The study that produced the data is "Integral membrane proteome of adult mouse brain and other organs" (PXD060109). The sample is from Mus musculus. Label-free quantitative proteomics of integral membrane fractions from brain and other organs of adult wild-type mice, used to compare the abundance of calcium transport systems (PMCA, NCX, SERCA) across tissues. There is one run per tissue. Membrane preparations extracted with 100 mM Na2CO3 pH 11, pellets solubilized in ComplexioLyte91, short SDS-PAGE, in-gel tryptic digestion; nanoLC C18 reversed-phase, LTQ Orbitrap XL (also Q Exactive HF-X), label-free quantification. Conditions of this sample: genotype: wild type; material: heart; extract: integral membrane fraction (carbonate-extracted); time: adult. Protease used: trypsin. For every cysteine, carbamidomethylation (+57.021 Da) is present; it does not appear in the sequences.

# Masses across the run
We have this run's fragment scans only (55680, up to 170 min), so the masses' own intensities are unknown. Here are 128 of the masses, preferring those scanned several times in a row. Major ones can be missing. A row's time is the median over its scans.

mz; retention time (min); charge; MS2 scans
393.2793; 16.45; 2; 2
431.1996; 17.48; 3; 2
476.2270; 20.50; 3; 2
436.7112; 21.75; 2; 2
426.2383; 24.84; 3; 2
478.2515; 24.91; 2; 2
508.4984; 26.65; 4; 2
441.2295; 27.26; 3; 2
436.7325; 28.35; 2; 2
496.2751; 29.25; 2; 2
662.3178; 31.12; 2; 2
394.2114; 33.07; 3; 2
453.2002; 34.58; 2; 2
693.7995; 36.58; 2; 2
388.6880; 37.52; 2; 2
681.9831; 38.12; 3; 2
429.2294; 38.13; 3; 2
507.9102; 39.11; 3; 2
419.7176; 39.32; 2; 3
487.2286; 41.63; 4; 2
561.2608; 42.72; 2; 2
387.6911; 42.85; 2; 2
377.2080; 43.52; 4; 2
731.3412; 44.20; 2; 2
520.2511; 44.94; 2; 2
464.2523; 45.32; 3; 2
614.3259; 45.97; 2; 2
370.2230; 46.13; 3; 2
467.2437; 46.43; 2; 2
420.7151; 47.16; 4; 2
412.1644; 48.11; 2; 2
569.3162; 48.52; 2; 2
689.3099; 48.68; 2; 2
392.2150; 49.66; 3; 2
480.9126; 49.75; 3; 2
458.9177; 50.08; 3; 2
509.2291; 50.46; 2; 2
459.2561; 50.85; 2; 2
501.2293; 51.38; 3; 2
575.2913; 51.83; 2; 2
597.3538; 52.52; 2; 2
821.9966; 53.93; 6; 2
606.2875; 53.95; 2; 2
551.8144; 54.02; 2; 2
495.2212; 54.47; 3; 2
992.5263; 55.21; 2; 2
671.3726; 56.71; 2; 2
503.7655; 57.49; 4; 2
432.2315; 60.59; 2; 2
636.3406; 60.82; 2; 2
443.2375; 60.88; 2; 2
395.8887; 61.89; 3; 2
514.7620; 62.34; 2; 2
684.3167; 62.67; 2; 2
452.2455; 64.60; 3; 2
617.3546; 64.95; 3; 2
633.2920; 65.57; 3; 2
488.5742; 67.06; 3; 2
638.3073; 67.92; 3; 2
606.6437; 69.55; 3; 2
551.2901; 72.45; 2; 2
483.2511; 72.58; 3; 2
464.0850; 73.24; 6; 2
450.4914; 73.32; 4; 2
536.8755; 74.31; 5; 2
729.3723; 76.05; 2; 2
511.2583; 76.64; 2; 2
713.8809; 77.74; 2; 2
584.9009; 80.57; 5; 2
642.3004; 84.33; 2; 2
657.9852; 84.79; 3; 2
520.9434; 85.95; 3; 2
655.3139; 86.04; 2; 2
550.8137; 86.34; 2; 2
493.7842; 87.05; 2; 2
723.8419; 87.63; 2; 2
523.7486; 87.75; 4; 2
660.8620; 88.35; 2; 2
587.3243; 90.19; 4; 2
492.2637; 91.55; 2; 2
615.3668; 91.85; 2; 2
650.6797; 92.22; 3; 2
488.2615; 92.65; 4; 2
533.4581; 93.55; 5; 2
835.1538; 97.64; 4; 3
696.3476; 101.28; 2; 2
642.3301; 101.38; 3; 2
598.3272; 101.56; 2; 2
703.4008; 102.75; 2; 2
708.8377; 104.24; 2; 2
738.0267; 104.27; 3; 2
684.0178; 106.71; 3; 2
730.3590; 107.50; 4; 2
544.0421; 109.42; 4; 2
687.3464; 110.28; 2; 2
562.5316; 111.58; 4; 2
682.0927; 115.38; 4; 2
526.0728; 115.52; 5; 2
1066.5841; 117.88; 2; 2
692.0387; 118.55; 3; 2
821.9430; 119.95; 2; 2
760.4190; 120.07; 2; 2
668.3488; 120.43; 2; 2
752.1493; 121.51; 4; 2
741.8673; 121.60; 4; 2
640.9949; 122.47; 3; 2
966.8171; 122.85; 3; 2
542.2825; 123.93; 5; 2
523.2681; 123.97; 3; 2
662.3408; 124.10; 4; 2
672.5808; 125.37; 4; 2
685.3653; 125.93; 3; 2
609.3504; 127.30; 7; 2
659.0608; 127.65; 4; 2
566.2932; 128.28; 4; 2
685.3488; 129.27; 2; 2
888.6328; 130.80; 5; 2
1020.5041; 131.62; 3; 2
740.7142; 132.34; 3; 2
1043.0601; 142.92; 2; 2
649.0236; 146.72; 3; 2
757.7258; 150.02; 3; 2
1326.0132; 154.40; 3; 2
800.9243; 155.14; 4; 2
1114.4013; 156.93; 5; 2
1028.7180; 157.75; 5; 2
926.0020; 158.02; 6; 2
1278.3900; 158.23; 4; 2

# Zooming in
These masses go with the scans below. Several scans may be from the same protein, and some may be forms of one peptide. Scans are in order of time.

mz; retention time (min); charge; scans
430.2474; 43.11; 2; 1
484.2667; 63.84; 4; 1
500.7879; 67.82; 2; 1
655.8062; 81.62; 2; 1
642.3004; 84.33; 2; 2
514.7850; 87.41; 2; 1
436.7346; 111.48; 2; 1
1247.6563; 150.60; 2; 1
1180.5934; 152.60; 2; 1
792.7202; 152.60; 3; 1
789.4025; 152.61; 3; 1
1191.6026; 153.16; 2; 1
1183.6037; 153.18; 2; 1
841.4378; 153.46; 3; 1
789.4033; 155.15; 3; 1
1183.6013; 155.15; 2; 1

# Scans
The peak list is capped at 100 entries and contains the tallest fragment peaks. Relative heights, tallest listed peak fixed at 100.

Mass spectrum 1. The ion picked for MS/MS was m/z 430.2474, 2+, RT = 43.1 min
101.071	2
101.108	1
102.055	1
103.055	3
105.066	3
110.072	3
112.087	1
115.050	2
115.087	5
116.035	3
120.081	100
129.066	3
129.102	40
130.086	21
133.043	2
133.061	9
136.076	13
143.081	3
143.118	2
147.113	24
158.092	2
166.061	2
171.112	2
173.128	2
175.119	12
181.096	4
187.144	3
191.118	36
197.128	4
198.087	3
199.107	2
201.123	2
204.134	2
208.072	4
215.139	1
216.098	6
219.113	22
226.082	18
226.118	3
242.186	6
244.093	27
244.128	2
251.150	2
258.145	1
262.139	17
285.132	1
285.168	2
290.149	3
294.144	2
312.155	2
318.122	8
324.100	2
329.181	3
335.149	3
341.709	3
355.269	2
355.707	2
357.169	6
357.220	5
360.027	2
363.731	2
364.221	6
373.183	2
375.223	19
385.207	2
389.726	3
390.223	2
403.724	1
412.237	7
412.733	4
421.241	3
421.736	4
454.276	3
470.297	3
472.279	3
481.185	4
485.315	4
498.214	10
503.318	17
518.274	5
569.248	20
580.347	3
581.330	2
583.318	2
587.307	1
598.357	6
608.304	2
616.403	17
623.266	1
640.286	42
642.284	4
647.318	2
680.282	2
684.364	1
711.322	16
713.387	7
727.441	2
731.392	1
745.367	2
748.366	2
Ranked matches:
#1 [Formyl]-SQLKIDK | highly likely, 85%
#2 none of these | less likely, 15%
From: Cytochrome b-c1 complex subunit 2, mitochondrial (Uqcrc2, Q9DB77)
Peak identities:
mz,ion
101.071,imm. Q
101.108,imm. K
116.035,b_1
129.102,y_1-H2O
130.086,y_1-NH3
147.113,y_1
216.098,a_2
226.082,b_2-H2O
244.093,b_2
244.128,y_2-H2O
262.139,y_2
329.181,a_3
355.269,int. LKI
363.731,y_6-H2O++
364.221,y_6-NH3++
375.223,y_3
421.241,parent-H2O++
421.736,parent-NH3++
470.297,int. LKID
503.318,y_4
580.347,b_5-H2O
581.330,b_5-NH3
598.357,b_5
616.403,y_5
713.387,b_6
727.441,y_6-NH3

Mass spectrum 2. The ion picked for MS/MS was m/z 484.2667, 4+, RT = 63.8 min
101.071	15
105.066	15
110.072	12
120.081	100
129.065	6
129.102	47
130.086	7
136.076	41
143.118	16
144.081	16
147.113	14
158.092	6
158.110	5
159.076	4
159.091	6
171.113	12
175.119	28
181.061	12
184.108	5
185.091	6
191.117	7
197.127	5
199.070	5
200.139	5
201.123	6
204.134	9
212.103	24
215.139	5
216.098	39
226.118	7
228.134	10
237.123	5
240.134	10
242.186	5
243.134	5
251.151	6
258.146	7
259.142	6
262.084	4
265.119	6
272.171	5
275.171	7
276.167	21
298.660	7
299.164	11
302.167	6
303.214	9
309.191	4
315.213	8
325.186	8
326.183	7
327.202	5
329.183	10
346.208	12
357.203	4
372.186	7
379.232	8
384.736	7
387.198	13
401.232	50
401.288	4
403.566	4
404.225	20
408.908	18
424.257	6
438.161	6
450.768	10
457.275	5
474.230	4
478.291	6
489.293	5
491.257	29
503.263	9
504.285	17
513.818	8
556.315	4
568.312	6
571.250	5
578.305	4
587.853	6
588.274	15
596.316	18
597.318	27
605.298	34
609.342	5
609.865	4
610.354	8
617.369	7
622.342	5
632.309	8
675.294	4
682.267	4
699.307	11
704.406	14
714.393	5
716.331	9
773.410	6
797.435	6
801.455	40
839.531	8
Ranked matches:
#1 SQLKIDKAVAFQNSQTR | almost certain, 99%
From: Cytochrome b-c1 complex subunit 2, mitochondrial (Uqcrc2, Q9DB77)
Peak identities:
mz,ion
101.071,imm. Q
120.081,imm. F
158.092,y_1-NH3
175.119,y_1
199.070,b_2-NH3
216.098,b_2
237.123,y_4-H2O++
259.142,y_2-NH3
276.167,y_2
329.183,b_3
387.198,y_3-NH3
401.232,b_11+++
404.225,y_3
457.275,b_4
474.230,y_4-NH3
491.257,y_4
588.274,y_5-NH3
605.298,y_5
716.331,y_6-NH3

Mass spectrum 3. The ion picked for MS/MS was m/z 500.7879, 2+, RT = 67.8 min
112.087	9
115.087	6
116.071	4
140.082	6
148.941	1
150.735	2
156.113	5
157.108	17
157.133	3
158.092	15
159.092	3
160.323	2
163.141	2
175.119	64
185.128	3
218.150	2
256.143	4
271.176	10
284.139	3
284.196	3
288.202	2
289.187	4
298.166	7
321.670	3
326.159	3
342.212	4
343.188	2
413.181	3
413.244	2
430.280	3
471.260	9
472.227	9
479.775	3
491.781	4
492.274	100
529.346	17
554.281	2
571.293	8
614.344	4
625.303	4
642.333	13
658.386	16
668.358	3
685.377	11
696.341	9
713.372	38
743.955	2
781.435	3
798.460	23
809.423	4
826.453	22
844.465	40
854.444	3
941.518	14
Ranked matches:
#1 RWEVAALR | almost certain, 99%
From: Cytochrome b-c1 complex subunit 2, mitochondrial (Uqcrc2, Q9DB77)
Peak identities:
mz,ion
112.087,imm. R-NH3
157.108,y_1-H2O
157.133,int. AL-CO
158.092,y_1-NH3
159.092,imm. W
175.119,y_1
185.128,int. AL
271.176,y_2-NH3
288.202,y_2
321.670,b_5++
326.159,b_2-NH3
342.212,y_3-NH3
343.188,b_2
413.244,y_4-NH3
430.280,y_4
472.227,b_3
491.781,parent-H2O++
492.274,parent-NH3++
529.346,y_5
571.293,b_4
625.303,b_5-NH3
642.333,b_5
658.386,y_6
685.377,a_6
696.341,b_6-NH3
713.372,b_6
798.460,a_7
809.423,b_7-NH3
826.453,b_7
844.465,y_7

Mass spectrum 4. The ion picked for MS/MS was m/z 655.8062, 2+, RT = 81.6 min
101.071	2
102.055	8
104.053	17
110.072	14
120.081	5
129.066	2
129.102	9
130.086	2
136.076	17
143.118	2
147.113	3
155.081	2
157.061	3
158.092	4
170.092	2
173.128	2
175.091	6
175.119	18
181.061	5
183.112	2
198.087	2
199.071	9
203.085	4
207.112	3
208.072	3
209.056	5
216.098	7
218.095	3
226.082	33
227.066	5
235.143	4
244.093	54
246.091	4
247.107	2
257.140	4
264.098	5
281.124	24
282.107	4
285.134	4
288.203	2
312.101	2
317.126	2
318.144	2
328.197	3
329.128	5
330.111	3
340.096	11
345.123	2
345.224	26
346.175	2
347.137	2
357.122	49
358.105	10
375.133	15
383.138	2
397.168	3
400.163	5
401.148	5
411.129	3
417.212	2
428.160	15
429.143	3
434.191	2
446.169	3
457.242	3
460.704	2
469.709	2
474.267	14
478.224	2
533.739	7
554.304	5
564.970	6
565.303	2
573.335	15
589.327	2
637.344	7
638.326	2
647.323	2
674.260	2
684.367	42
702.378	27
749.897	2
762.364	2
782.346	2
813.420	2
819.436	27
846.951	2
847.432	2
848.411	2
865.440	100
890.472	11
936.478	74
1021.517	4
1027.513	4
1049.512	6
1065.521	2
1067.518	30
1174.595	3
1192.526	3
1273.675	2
Ranked matches:
#1 ENMAYT[Formyl]VEGIR | highly likely, 90%
From: Cytochrome b-c1 complex subunit 2, mitochondrial (Uqcrc2, Q9DB77)
Peak identities:
mz,ion
102.055,a_1
104.053,imm. M
136.076,imm. Y
158.092,y_1-NH3
175.091,int. MA-CO
175.119,y_1
203.085,int. MA
216.098,a_2
218.095,int. NM-CO
226.082,b_2-H2O
227.066,b_2-NH3
244.093,b_2
246.091,int. NM
288.203,y_2
317.126,int. NMA
328.197,y_3-NH3
345.224,y_3
347.137,a_3
357.122,b_3-H2O
358.105,b_3-NH3
375.133,b_3
428.160,b_4-H2O
429.143,b_4-NH3
446.169,b_4
457.242,y_4-NH3
474.267,y_4
573.335,y_5
684.367,y_6-H2O
702.378,y_6
847.432,y_7-H2O
848.411,y_7-NH3
865.440,y_7
936.478,y_8
1049.512,y_9-H2O
1067.518,y_9

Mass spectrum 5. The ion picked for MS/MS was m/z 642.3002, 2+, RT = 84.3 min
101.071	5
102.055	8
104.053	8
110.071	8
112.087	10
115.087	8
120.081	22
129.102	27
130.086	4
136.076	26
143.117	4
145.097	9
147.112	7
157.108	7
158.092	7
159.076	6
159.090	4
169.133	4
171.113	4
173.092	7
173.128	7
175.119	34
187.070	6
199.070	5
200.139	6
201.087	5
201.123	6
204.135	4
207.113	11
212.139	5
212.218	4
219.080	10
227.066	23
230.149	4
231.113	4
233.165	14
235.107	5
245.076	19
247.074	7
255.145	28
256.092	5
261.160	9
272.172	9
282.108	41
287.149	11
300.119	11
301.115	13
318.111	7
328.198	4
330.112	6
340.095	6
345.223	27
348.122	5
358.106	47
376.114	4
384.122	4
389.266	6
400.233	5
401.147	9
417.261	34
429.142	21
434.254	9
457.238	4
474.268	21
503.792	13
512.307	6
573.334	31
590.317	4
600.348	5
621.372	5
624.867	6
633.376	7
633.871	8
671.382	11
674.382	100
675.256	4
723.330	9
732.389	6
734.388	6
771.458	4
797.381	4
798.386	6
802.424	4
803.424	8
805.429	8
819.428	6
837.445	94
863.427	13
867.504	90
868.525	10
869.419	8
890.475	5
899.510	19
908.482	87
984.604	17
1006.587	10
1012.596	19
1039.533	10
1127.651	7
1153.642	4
Compared with scan 4, this peptide measures about 27.01 Da lighter. Recurring here: that scan's y_1, y_3, y_4 and y_5.
Ranked matches:
#1 EN[Deamidated]MAYTVEGIR | almost certain, 98%
From: Cytochrome b-c1 complex subunit 2, mitochondrial (Uqcrc2, Q9DB77)
Peak identities:
mz,ion
102.055,a_1
104.053,imm. M
112.087,imm. R-NH3
136.076,imm. Y
143.117,int. GI-CO
157.108,y_1-H2O
158.092,y_1-NH3
159.076,int. EG-CO
171.113,int. GI
173.128,int. TV-CO
175.119,y_1
187.070,int. EG
201.123,int. TV
207.113,int. AY-CO
219.080,int. N[Deamidated]M-CO
227.066,b_2-H2O
235.107,int. AY
245.076,b_2
247.074,int. N[Deamidated]M
318.111,int. N[Deamidated]MA
328.198,y_3-NH3
345.223,y_3
348.122,a_3
358.106,b_3-H2O
376.114,b_3
429.142,b_4-H2O
457.238,y_4-NH3
474.268,y_4
573.334,y_5
674.382,y_6
819.428,y_7-H2O
837.445,y_7
890.475,y_8-H2O
908.482,y_8
1039.533,y_9

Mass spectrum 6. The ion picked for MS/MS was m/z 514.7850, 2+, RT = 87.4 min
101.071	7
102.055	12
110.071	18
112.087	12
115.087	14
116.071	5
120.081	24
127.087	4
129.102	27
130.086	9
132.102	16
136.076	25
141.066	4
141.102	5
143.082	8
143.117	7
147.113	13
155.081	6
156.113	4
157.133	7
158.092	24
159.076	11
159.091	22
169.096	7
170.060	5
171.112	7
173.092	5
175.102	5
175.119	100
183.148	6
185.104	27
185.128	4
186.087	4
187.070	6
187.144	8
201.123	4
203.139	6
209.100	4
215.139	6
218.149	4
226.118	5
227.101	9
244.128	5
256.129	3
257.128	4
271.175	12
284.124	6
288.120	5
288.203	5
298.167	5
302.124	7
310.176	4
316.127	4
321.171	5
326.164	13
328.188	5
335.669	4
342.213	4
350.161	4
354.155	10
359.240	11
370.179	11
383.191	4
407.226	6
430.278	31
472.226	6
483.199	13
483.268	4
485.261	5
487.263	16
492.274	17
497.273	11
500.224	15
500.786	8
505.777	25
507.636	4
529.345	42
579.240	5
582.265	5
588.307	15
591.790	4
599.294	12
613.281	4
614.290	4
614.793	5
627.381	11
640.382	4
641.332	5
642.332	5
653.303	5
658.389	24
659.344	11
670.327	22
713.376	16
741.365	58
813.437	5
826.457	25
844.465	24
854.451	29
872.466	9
Relative to scan 3, this peptide measures about 27.99 Da heavier. Recurring here: scan 3's y_1, y_2, y_4, y_5, y_6 and y_7. Shifted by that mass, divided by the ion's charge: that scan's b_3 to 500.224, b_4 to 599.294, b_5 to 670.327, b_5++ to 335.669, b_6 to 741.365.
Ranked matches:
#1 [Formyl]-RWEVAALR | highly likely, 90%
From: Cytochrome b-c1 complex subunit 2, mitochondrial (Uqcrc2, Q9DB77)
Peak identities:
mz,ion
102.055,imm. E
112.087,imm. R-NH3
115.087,int. AA-CO
143.082,int. AA
143.117,int. VA-CO
157.133,int. AL-CO
158.092,y_1-NH3
159.091,imm. W
171.112,int. VA
175.119,y_1
185.104,b_1
185.128,int. AL
271.175,y_2-NH3
288.203,y_2
316.127,int. WE
335.669,b_5++
342.213,y_3-NH3
354.155,b_2-NH3
359.240,y_3
430.278,y_4
472.226,a_3
483.199,b_3-NH3
500.224,b_3
505.777,parent-H2O++
529.345,y_5
582.265,b_4-NH3
599.294,b_4
640.382,y_6-H2O
642.332,a_5
653.303,b_5-NH3
658.389,y_6
670.327,b_5
713.376,a_6
741.365,b_6
826.457,y_7-H2O
844.465,y_7
854.451,b_7

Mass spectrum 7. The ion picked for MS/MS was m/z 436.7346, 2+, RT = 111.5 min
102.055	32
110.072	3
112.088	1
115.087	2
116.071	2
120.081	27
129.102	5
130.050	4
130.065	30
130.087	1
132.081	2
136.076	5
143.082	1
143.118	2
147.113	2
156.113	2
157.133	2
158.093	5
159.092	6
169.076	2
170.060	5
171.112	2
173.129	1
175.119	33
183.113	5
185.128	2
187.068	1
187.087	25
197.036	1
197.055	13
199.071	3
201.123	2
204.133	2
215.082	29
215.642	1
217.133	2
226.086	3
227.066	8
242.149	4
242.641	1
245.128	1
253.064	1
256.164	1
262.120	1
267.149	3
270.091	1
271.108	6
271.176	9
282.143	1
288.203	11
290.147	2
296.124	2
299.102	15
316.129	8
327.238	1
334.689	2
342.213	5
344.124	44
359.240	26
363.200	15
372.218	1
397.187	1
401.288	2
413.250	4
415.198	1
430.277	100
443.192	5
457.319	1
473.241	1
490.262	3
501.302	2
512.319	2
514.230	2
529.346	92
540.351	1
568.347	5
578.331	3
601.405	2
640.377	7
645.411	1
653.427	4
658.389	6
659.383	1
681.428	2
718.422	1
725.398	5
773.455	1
Against scan 6, the neutral mass is about 156.10 Da lighter. Shared peaks include scan 6's y_1, y_2, y_3, y_4, y_5 and y_6. Shifted by that mass: scan 6's b_3 to 344.124 (b_2 here), b_4 to 443.192 (b_3 here), b_5 to 514.230 (b_4 here).
Ranked matches:
#1 [Formyl]-WEVAALR | highly likely, 90%
From: Cytochrome b-c1 complex subunit 2, mitochondrial (Uqcrc2, Q9DB77)
Peak identities:
mz,ion
102.055,imm. E
112.088,imm. R-NH3
115.087,int. AA-CO
143.082,int. AA
143.118,int. VA-CO
157.133,int. AL-CO
158.093,y_1-NH3
159.092,imm. W
171.112,int. VA
175.119,y_1
185.128,int. AL
187.087,a_1
215.082,b_1
215.642,y_4++
242.149,int. VAA
256.164,int. AAL
271.176,y_2-NH3
288.203,y_2
316.129,a_2
342.213,y_3-NH3
344.124,b_2
359.240,y_3
413.250,y_4-NH3
415.198,a_3
430.277,y_4
443.192,b_3
512.319,y_5-NH3
514.230,b_4
529.346,y_5
640.377,y_6-H2O
658.389,y_6

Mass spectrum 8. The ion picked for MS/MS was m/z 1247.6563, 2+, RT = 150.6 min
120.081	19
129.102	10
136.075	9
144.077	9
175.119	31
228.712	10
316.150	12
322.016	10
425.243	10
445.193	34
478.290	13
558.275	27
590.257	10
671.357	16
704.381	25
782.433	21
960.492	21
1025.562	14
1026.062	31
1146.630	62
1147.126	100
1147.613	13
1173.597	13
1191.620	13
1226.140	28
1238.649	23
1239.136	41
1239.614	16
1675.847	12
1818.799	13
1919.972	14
Ranked matches:
#1 SDIEILMEFLLNVTTAPEFRR | almost certain, 99%
From: Cytochrome b-c1 complex subunit 2, mitochondrial (Uqcrc2, Q9DB77)
Peak identities:
mz,ion
120.081,imm. F
175.119,y_1
316.150,b_3
445.193,b_4
478.290,y_3
558.275,b_5
671.357,b_6
704.381,y_5
782.433,y_13++
960.492,y_8-NH3
1025.562,y_17++
1026.062,y_17++ M+1
1146.630,y_19++
1147.126,y_19++ M+1
1173.597,b_10-H2O
1238.649,parent-H2O++
1239.136,parent-NH3++
1919.972,y_16-NH3

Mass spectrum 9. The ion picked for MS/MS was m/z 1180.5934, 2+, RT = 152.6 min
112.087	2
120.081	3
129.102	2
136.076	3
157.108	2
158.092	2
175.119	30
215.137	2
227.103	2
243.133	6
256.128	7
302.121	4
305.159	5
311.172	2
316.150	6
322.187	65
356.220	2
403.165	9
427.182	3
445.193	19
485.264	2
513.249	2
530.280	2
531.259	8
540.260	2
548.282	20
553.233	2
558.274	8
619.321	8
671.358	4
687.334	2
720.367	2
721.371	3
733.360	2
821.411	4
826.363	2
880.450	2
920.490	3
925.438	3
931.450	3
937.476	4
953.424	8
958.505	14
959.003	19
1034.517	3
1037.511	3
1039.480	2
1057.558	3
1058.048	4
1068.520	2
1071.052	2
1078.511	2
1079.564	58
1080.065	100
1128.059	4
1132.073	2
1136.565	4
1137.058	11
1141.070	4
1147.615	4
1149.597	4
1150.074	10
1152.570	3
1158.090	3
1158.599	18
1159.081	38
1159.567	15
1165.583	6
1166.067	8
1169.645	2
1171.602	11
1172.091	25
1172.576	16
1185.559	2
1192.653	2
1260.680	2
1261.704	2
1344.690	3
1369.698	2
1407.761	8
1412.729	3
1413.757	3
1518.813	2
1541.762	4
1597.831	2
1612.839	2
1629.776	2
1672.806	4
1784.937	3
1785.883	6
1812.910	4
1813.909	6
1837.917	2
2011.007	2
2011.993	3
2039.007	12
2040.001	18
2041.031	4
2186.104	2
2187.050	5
Against scan 8, this peptide measures about 134.13 Da lighter. Shared peaks include that scan's b_3, b_4, b_5, b_6 and y_1. Moved by the same mass, divided by the ion's charge: scan 8's y_17++ to 958.505 (y_16++ here), y_19++ to 1079.564 (y_18++ here).
Ranked matches:
#1 SDIEILMEFLLNVTTAPEFR, carrying a sodium ion in place of a proton (+21.982 Da) at an undetermined site | highly likely, 90%
From: Cytochrome b-c1 complex subunit 2, mitochondrial (Uqcrc2, Q9DB77)
Peak identities:
mz,ion
112.087,imm. R-NH3
120.081,imm. F
157.108,y_1-H2O
158.092,y_1-NH3
175.119,y_1
215.137,int. IE-CO
227.103,int. PE
243.133,int. IE
305.159,y_2-NH3
316.150,b_3
322.187,y_2
356.220,int. IEI
427.182,b_4-H2O
445.193,b_4
530.280,y_4-H2O
531.259,y_4-NH3
540.260,b_5-H2O
548.282,y_4
558.274,b_5
619.321,y_5
671.358,b_6
720.367,y_6
821.411,y_7
920.490,y_8
953.424,b_8
958.505,y_16++
959.003,y_16++ M+1
1034.517,y_9
1071.052,y_18-NH3++
1079.564,y_18++
1080.065,y_18++ M+1
1128.059,y_19-H2O++
1137.058,y_19++
1147.615,y_10
1171.602,parent-H2O++
1172.091,parent-NH3++
1260.680,y_11
1407.761,y_12
1541.762,y_13-NH3
1672.806,y_14-NH3
1784.937,y_15-H2O
1785.883,y_15-NH3
1812.910,b_16
1813.909,b_16 M+1
2011.007,a_18
2011.993,a_18 M+1
2039.007,b_18
2040.001,b_18 M+1
2186.104,b_19

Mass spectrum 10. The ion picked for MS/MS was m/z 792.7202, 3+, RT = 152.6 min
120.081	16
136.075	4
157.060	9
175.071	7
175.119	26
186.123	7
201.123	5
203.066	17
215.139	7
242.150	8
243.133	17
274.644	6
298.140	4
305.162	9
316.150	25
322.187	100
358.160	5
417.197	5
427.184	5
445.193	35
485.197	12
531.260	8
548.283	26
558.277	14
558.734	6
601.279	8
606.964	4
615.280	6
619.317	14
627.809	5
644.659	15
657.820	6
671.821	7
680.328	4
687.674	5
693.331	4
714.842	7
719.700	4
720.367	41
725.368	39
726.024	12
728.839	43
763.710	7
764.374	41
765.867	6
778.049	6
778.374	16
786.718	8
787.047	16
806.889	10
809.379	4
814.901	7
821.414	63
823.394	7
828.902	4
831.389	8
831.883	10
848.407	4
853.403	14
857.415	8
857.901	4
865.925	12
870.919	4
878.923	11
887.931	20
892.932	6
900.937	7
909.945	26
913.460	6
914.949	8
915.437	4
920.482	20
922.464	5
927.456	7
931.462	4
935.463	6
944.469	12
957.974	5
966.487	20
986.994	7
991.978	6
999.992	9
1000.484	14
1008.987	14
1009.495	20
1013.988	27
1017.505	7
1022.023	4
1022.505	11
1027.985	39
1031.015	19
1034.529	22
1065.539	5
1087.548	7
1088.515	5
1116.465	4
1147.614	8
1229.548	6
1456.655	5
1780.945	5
Compared with scan 9, the neutral mass is about 15.97 Da heavier. The peaks in common include scan 9's y_2, y_4, y_5, y_6, y_7, y_8, y_9 and y_10. Moved by the same mass, divided by the ion's charge: scan 9's y_16++ to 966.487, y_18++ to 1087.548.
Ranked matches:
#1 SDIEILMEFLLNVTTAPEFR with a calcium ion in place of two protons (+37.947 Da) (unlocalised) | highly likely, 90%
From: Cytochrome b-c1 complex subunit 2, mitochondrial (Uqcrc2, Q9DB77)
Peak identities:
mz,ion
120.081,imm. F
175.071,a_2
175.119,y_1
201.123,int. VT
203.066,b_2
215.139,int. IE-CO
243.133,int. IE
274.644,y_4++
298.140,b_3-H2O
305.162,y_2-NH3
316.150,b_3
322.187,y_2
358.160,int. DIE
417.197,a_4
427.184,b_4-H2O
445.193,b_4
531.260,y_4-NH3
548.283,y_4
558.277,b_5
619.317,y_5
687.674,y_17+++
720.367,y_6
725.368,y_18+++
763.710,y_19+++
786.718,parent-H2O+++
787.047,parent-NH3+++
821.414,y_7
853.403,y_14++
900.937,y_15-H2O++
909.945,y_15++
920.482,y_8
957.974,y_16-NH3++
966.487,y_16++
1017.505,y_9-NH3
1022.505,y_17-NH3++
1031.015,y_17++
1034.529,y_9
1087.548,y_18++
1116.465,b_9
1147.614,y_10
1229.548,b_10
1456.655,b_12

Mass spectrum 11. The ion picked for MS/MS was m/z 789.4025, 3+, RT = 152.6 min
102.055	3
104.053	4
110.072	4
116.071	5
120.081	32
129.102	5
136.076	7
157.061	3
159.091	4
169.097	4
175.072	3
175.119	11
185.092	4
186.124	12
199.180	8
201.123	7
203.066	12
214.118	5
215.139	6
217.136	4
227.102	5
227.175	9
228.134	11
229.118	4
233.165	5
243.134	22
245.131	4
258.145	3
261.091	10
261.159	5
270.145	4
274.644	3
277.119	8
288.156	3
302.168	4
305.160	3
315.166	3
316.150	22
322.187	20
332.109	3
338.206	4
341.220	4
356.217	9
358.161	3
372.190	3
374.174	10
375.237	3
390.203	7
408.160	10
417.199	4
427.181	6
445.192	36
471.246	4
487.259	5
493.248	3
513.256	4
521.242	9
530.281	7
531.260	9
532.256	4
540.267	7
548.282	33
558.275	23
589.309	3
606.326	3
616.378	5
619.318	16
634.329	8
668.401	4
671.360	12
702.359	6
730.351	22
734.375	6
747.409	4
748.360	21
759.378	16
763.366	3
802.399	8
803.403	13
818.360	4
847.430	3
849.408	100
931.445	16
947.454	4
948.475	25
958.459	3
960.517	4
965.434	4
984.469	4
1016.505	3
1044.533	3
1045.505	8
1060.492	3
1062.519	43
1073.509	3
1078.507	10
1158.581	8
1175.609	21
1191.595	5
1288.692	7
Compared with scan 9, the neutral mass is about 6.01 Da heavier. The peaks in common include scan 9's b_3, b_4, b_5, b_6, y_1, y_2, y_4 and y_5.
Ranked matches:
#1 SDIEILMEFLLNVTT[Formyl]APEFR | highly likely, 90%
From: Cytochrome b-c1 complex subunit 2, mitochondrial (Uqcrc2, Q9DB77)
Peak identities:
mz,ion
102.055,imm. E
104.053,imm. M
120.081,imm. F
169.097,int. AP
175.072,a_2
175.119,y_1
186.124,int. NV-CO
199.180,int. IL-CO
201.123,int. VT
203.066,b_2
214.118,int. NV
215.139,int. IE-CO
217.136,int. LM-CO
227.102,int. PE
227.175,int. IL
228.134,int. LN
229.118,int. DI
233.165,int. FL-CO
243.134,int. IE
245.131,int. LM
261.091,int. ME
261.159,int. FL
274.644,y_4++
277.119,int. EF
288.156,a_3
305.160,y_2-NH3
315.166,int. NVT
316.150,b_3
322.187,y_2
338.206,int. IEI-H2O
341.220,int. LLN
356.217,int. IEI
358.161,int. DIE
372.190,int. EFL-H2O
374.174,int. LME
390.203,int. EFL
408.160,int. MEF
417.199,a_4
427.181,b_4-H2O
445.192,b_4
471.246,int. DIEI
487.259,int. EILM
521.242,int. LMEF
530.281,a_5
531.260,y_4-NH3
540.267,b_5-H2O
548.282,y_4
558.275,b_5
619.318,y_5
671.360,b_6
730.351,y_6-H2O
748.360,y_6
802.399,b_7
849.408,y_7
931.445,b_8
948.475,y_8
1060.492,b_9-H2O
1062.519,y_9
1078.507,b_9
1158.581,y_10-NH3
1175.609,y_10
1191.595,b_10
1288.692,y_11

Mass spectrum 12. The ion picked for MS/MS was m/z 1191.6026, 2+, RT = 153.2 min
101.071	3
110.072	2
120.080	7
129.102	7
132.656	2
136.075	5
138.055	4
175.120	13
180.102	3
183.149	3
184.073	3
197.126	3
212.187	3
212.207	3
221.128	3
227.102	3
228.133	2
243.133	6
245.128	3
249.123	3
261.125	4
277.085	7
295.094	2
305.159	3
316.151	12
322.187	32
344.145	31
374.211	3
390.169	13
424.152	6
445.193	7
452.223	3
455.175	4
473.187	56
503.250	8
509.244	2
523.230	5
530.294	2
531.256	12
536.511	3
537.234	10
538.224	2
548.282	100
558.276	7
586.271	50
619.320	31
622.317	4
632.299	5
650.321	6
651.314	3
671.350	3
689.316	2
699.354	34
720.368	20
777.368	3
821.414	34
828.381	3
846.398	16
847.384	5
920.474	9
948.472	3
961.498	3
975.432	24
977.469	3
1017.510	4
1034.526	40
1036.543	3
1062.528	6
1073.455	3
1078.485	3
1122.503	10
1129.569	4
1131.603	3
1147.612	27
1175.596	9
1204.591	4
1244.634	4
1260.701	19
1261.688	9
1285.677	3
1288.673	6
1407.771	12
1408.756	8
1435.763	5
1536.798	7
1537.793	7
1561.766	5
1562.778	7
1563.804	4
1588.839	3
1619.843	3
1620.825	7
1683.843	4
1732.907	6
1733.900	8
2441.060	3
Compared with scan 11, this peptide measures about 16.00 Da heavier. The peaks in common include scan 11's y_1, y_2, y_4 and y_5.
Ranked matches:
#1 [Formyl]-SDIEILM[Oxidation]EFLLNVTTAPEFR | highly likely, 85%
#2 none of these | less likely, 15%
From: Cytochrome b-c1 complex subunit 2, mitochondrial (Uqcrc2, Q9DB77)
Peak identities:
mz,ion
120.080,imm. F
175.120,y_1
227.102,int. PE
228.133,int. LN
243.133,int. IE
261.125,int. LM[Oxidation]
277.085,int. M[Oxidation]E
305.159,y_2-NH3
316.151,a_3
322.187,y_2
344.145,b_3
374.211,int. ILM[Oxidation]
390.169,int. LM[Oxidation]E
424.152,int. M[Oxidation]EF
445.193,a_4
455.175,b_4-H2O
473.187,b_4
503.250,int. EILM[Oxidation]
531.256,y_4-NH3
537.234,int. LM[Oxidation]EF
548.282,y_4
558.276,a_5
586.271,b_5
619.320,y_5
699.354,b_6
720.368,y_6
821.414,y_7
828.381,b_7-H2O
846.398,b_7
920.474,y_8
975.432,b_8
1017.510,y_9-NH3
1034.526,y_9
1122.503,b_9
1147.612,y_10
1260.701,y_11
1407.771,y_12
1536.798,y_13
1537.793,y_13 M+1
1561.766,b_13
1562.778,b_13 M+1
1619.843,y_14-CH4SO
1683.843,y_14

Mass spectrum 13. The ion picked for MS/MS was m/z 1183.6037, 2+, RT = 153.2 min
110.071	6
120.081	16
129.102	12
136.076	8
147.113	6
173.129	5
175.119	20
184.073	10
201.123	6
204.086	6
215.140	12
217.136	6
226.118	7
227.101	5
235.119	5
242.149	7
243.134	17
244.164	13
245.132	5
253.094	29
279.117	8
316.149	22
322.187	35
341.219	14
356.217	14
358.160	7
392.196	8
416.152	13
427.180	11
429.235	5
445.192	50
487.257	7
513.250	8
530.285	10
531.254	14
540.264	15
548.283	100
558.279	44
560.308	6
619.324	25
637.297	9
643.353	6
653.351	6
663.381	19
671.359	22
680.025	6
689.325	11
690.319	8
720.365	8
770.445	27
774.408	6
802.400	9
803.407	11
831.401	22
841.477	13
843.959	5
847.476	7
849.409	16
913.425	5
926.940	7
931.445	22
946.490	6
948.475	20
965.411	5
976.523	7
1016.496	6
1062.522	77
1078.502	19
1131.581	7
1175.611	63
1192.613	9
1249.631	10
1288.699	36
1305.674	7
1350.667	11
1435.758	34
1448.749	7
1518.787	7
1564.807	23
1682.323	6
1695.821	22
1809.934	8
Same neutral mass as scan 11, in a different charge state. A modification may sit on another residue here, which would move the fragments between the two sites. The peaks in common include that scan's y_2, y_4, y_5, y_7, y_8, y_9, y_10 and y_11.
Ranked matches:
#1 SDIEILMEFLLNVT[Formyl]TAPEFR | highly likely, 85%
#2 none of these | less likely, 15%
From: Cytochrome b-c1 complex subunit 2, mitochondrial (Uqcrc2, Q9DB77)
Peak identities:
mz,ion
120.081,imm. F
175.119,y_1
215.140,int. IE-CO
217.136,int. LM-CO
227.101,int. PE
243.134,int. IE
245.132,int. LM
316.149,b_3
322.187,y_2
341.219,int. LLN
356.217,int. IEI
358.160,int. DIE
427.180,b_4-H2O
445.192,b_4
487.257,int. EILM
530.285,a_5
531.254,y_4-NH3
540.264,b_5-H2O
548.283,y_4
558.279,b_5
619.324,y_5
653.351,b_6-H2O
671.359,b_6
720.365,y_6
774.408,a_7
802.400,b_7
831.401,y_7-H2O
849.409,y_7
913.425,b_8-H2O
931.445,b_8
948.475,y_8
1062.522,y_9
1078.502,b_9
1131.581,y_19-NH3++
1175.611,y_10
1288.699,y_11
1435.758,y_12
1564.807,y_13
1695.821,y_14

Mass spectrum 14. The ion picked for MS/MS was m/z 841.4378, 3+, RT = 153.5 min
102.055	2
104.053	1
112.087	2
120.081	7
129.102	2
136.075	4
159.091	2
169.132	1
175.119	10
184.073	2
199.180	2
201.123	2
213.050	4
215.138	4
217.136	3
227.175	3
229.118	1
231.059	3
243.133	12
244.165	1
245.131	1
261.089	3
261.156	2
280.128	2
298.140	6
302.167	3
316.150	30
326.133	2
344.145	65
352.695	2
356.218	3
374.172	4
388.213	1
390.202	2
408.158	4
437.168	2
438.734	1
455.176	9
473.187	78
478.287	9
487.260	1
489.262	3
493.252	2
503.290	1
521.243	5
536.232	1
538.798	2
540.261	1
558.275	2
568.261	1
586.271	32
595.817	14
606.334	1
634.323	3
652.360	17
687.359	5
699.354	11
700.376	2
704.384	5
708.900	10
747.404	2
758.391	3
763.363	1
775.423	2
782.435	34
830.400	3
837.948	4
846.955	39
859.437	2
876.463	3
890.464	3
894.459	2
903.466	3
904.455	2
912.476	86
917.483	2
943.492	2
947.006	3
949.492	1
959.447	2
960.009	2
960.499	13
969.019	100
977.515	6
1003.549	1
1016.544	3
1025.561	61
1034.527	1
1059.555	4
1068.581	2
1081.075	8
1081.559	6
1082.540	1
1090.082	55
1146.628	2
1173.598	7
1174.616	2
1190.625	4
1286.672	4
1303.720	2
Against scan 8, the neutral mass is about 27.99 Da heavier. Shared peaks include scan 8's y_1, y_3, y_5, y_13++, y_17++ and y_19++. Shifted by that mass: that scan's b_3 to 344.145, b_4 to 473.187, b_5 to 586.271, b_6 to 699.354.
Ranked matches:
#1 [Formyl]-SDIEILMEFLLNVTTAPEFRR | more likely than not, 80%
#2 S[Formyl]DIEILMEFLLNVTTAPEFRR | less likely, 10%
Same sequence; the site is what is uncertain.
From: Cytochrome b-c1 complex subunit 2, mitochondrial (Uqcrc2, Q9DB77)
Peak identities for the first candidate:
mz,ion
102.055,imm. E
104.053,imm. M
112.087,imm. R-NH3
120.081,imm. F
175.119,y_1
199.180,int. IL-CO
201.123,int. VT
213.050,b_2-H2O
215.138,int. IE-CO
217.136,int. LM-CO
227.175,int. IL
229.118,int. DI
231.059,b_2
243.133,int. IE
245.131,int. LM
261.089,int. ME
280.128,int. APE-H2O
298.140,int. APE
316.150,a_3
326.133,b_3-H2O
344.145,b_3
352.695,y_5++
356.218,int. IEI
374.172,int. LME
388.213,y_6++
390.202,int. EFL
408.158,int. MEF
438.734,y_7++
455.176,b_4-H2O
473.187,b_4
478.287,y_3
487.260,int. EILM
489.262,y_8++
521.243,int. LMEF
538.798,y_9++
558.275,a_5
568.261,b_5-H2O
586.271,b_5
595.817,y_10++
652.360,y_11++
687.359,y_5-NH3
699.354,b_6
704.384,y_5
708.900,y_12++
758.391,y_6-NH3
775.423,y_6
782.435,y_13++
830.400,b_7
837.948,y_14-H2O++
846.955,y_14++
859.437,y_7-NH3
876.463,y_7
903.466,y_15-H2O++
912.476,y_15++
959.447,b_8
960.009,y_16-H2O++
969.019,y_16++
977.515,y_8
1025.561,y_17++
1059.555,y_9-NH3
1081.075,y_18-H2O++
1081.559,y_18-NH3++
1090.082,y_18++
1146.628,y_19++
1173.598,y_10-NH3
1190.625,y_10
1286.672,y_11-NH3
1303.720,y_11

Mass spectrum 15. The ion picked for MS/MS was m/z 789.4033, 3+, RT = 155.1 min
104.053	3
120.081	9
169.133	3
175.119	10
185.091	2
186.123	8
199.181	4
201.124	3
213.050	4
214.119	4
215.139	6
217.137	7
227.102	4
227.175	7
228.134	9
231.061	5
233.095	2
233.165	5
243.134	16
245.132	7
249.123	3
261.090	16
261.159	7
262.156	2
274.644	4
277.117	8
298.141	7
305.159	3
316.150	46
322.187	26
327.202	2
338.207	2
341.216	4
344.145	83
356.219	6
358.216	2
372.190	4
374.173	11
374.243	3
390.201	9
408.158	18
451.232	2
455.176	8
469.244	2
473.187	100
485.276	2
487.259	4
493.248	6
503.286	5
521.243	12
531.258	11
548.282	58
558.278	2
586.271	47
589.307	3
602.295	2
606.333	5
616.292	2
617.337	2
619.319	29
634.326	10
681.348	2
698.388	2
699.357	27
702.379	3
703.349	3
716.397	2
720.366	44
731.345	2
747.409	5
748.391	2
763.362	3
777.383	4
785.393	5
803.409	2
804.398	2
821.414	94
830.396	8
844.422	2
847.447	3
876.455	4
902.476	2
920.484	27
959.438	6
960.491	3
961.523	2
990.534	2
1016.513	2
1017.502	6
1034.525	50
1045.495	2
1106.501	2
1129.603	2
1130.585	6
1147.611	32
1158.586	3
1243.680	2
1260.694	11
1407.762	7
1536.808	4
Same precursor as scan 11, but 3 min later. A modification may sit on another residue here, which would move the fragments between the two sites. Recurring here: scan 11's y_1, y_2, y_4, y_4++ and y_5.
Ranked matches:
#1 [Formyl]-SDIEILMEFLLNVTTAPEFR | highly likely, 85%
#2 none of these | less likely, 15%
From: Cytochrome b-c1 complex subunit 2, mitochondrial (Uqcrc2, Q9DB77)
Peak identities:
mz,ion
104.053,imm. M
120.081,imm. F
175.119,y_1
186.123,int. NV-CO
199.181,int. IL-CO
201.124,int. VT
213.050,b_2-H2O
214.119,int. NV
215.139,int. IE-CO
217.137,int. LM-CO
227.102,int. PE
227.175,int. IL
228.134,int. LN
231.061,b_2
233.095,int. ME-CO
233.165,int. FL-CO
243.134,int. IE
245.132,int. LM
249.123,int. EF-CO
261.090,int. ME
261.159,int. FL
274.644,y_4++
277.117,int. EF
298.141,int. APE
305.159,y_2-NH3
316.150,a_3
322.187,y_2
327.202,int. LNV
338.207,int. IEI-H2O
341.216,int. LLN
344.145,b_3
356.219,int. IEI
358.216,int. ILM
372.190,int. EFL-H2O
374.173,int. LME
374.243,int. FLL
390.201,int. EFL
408.158,int. MEF
451.232,y_3
455.176,b_4-H2O
473.187,b_4
487.259,int. EILM
503.286,int. EFLL
521.243,int. LMEF
531.258,y_4-NH3
548.282,y_4
558.278,a_5
586.271,b_5
602.295,y_5-NH3
619.319,y_5
681.348,b_6-H2O
699.357,b_6
720.366,y_6
803.409,y_7-H2O
821.414,y_7
830.396,b_7
902.476,y_8-H2O
920.484,y_8
959.438,b_8
1016.513,y_9-H2O
1017.502,y_9-NH3
1034.525,y_9
1106.501,b_9
1129.603,y_10-H2O
1130.585,y_10-NH3
1147.611,y_10
1260.694,y_11
1407.762,y_12
1536.808,y_13

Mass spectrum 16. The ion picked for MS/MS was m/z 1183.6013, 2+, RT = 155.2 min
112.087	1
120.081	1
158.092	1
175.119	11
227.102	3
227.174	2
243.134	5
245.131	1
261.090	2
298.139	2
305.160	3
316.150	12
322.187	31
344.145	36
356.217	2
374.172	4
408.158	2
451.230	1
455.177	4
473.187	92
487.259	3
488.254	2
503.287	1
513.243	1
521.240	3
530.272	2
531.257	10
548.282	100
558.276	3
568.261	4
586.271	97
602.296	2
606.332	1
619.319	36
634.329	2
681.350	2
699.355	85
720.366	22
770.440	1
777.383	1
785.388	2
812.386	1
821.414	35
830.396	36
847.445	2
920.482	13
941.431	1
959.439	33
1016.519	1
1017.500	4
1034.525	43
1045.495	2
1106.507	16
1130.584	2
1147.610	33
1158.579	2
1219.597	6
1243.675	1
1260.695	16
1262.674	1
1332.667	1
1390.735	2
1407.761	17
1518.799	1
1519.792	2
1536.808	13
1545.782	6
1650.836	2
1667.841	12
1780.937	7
The same neutral mass as scan 15, at another charge and at about the same time. Recurring here: that scan's y_6, y_7, y_8, y_9, y_10, y_11, y_12 and y_13.
Ranked matches:
#1 [Formyl]-SDIEILMEFLLNVTTAPEFR | highly likely, 90%
From: Cytochrome b-c1 complex subunit 2, mitochondrial (Uqcrc2, Q9DB77)
Peak identities:
mz,ion
112.087,imm. R-NH3
120.081,imm. F
158.092,y_1-NH3
175.119,y_1
227.102,int. PE
227.174,int. IL
243.134,int. IE
245.131,int. LM
261.090,int. ME
298.139,int. APE
305.160,y_2-NH3
316.150,a_3
322.187,y_2
344.145,b_3
356.217,int. IEI
374.172,int. LME
408.158,int. MEF
451.230,y_3
455.177,b_4-H2O
473.187,b_4
487.259,int. EILM
503.287,int. EFLL
521.240,int. LMEF
530.272,y_4-H2O
531.257,y_4-NH3
548.282,y_4
558.276,a_5
568.261,b_5-H2O
586.271,b_5
602.296,y_5-NH3
619.319,y_5
681.350,b_6-H2O
699.355,b_6
720.366,y_6
812.386,b_7-H2O
821.414,y_7
830.396,b_7
920.482,y_8
941.431,b_8-H2O
959.439,b_8
1016.519,y_9-H2O
1017.500,y_9-NH3
1034.525,y_9
1106.507,b_9
1130.584,y_10-NH3
1147.610,y_10
1219.597,b_10
1243.675,y_11-NH3
1260.695,y_11
1332.667,b_11
1390.735,y_12-NH3
1407.761,y_12
1518.799,y_13-H2O
1519.792,y_13-H2O M+1
1536.808,y_13
1545.782,b_13
1667.841,y_14
1780.937,y_15

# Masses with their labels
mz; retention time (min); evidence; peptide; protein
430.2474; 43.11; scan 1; [Formyl]-SQLKIDK; Uqcrc2
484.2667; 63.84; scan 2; SQLKIDKAVAFQNSQTR; Uqcrc2
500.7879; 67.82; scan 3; RWEVAALR; Uqcrc2
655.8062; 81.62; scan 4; ENMAYT[Formyl]VEGIR; Uqcrc2
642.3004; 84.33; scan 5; EN[Deamidated]MAYTVEGIR; Uqcrc2
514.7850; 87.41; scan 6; [Formyl]-RWEVAALR; Uqcrc2
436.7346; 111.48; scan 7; [Formyl]-WEVAALR; Uqcrc2
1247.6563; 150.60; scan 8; SDIEILMEFLLNVTTAPEFRR; Uqcrc2
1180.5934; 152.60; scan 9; SDIEILMEFLLNVTTAPEFR + a sodium ion in place of a proton (+21.982 Da) (site open); Uqcrc2
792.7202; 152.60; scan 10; SDIEILMEFLLNVTTAPEFR + a calcium ion in place of two protons (+37.947 Da) (site open); Uqcrc2
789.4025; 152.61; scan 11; SDIEILMEFLLNVTT[Formyl]APEFR; Uqcrc2
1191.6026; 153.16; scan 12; [Formyl]-SDIEILM[Oxidation]EFLLNVTTAPEFR; Uqcrc2
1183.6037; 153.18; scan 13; SDIEILMEFLLNVT[Formyl]TAPEFR; Uqcrc2
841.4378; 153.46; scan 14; [Formyl]-SDIEILMEFLLNVTTAPEFRR (site uncertain); Uqcrc2
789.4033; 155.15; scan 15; [Formyl]-SDIEILMEFLLNVTTAPEFR; Uqcrc2
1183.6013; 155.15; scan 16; [Formyl]-SDIEILMEFLLNVTTAPEFR; Uqcrc2

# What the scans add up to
- Scans 1, 2, 3, 4, 5, 6, 7, 8, 9, 10, 11, 12, 13, 14, 15 and 16: 7 peptides of Cytochrome b-c1 complex subunit 2, mitochondrial (Uqcrc2, Q9DB77). These scans cover residues 117-172 of its 453 residues.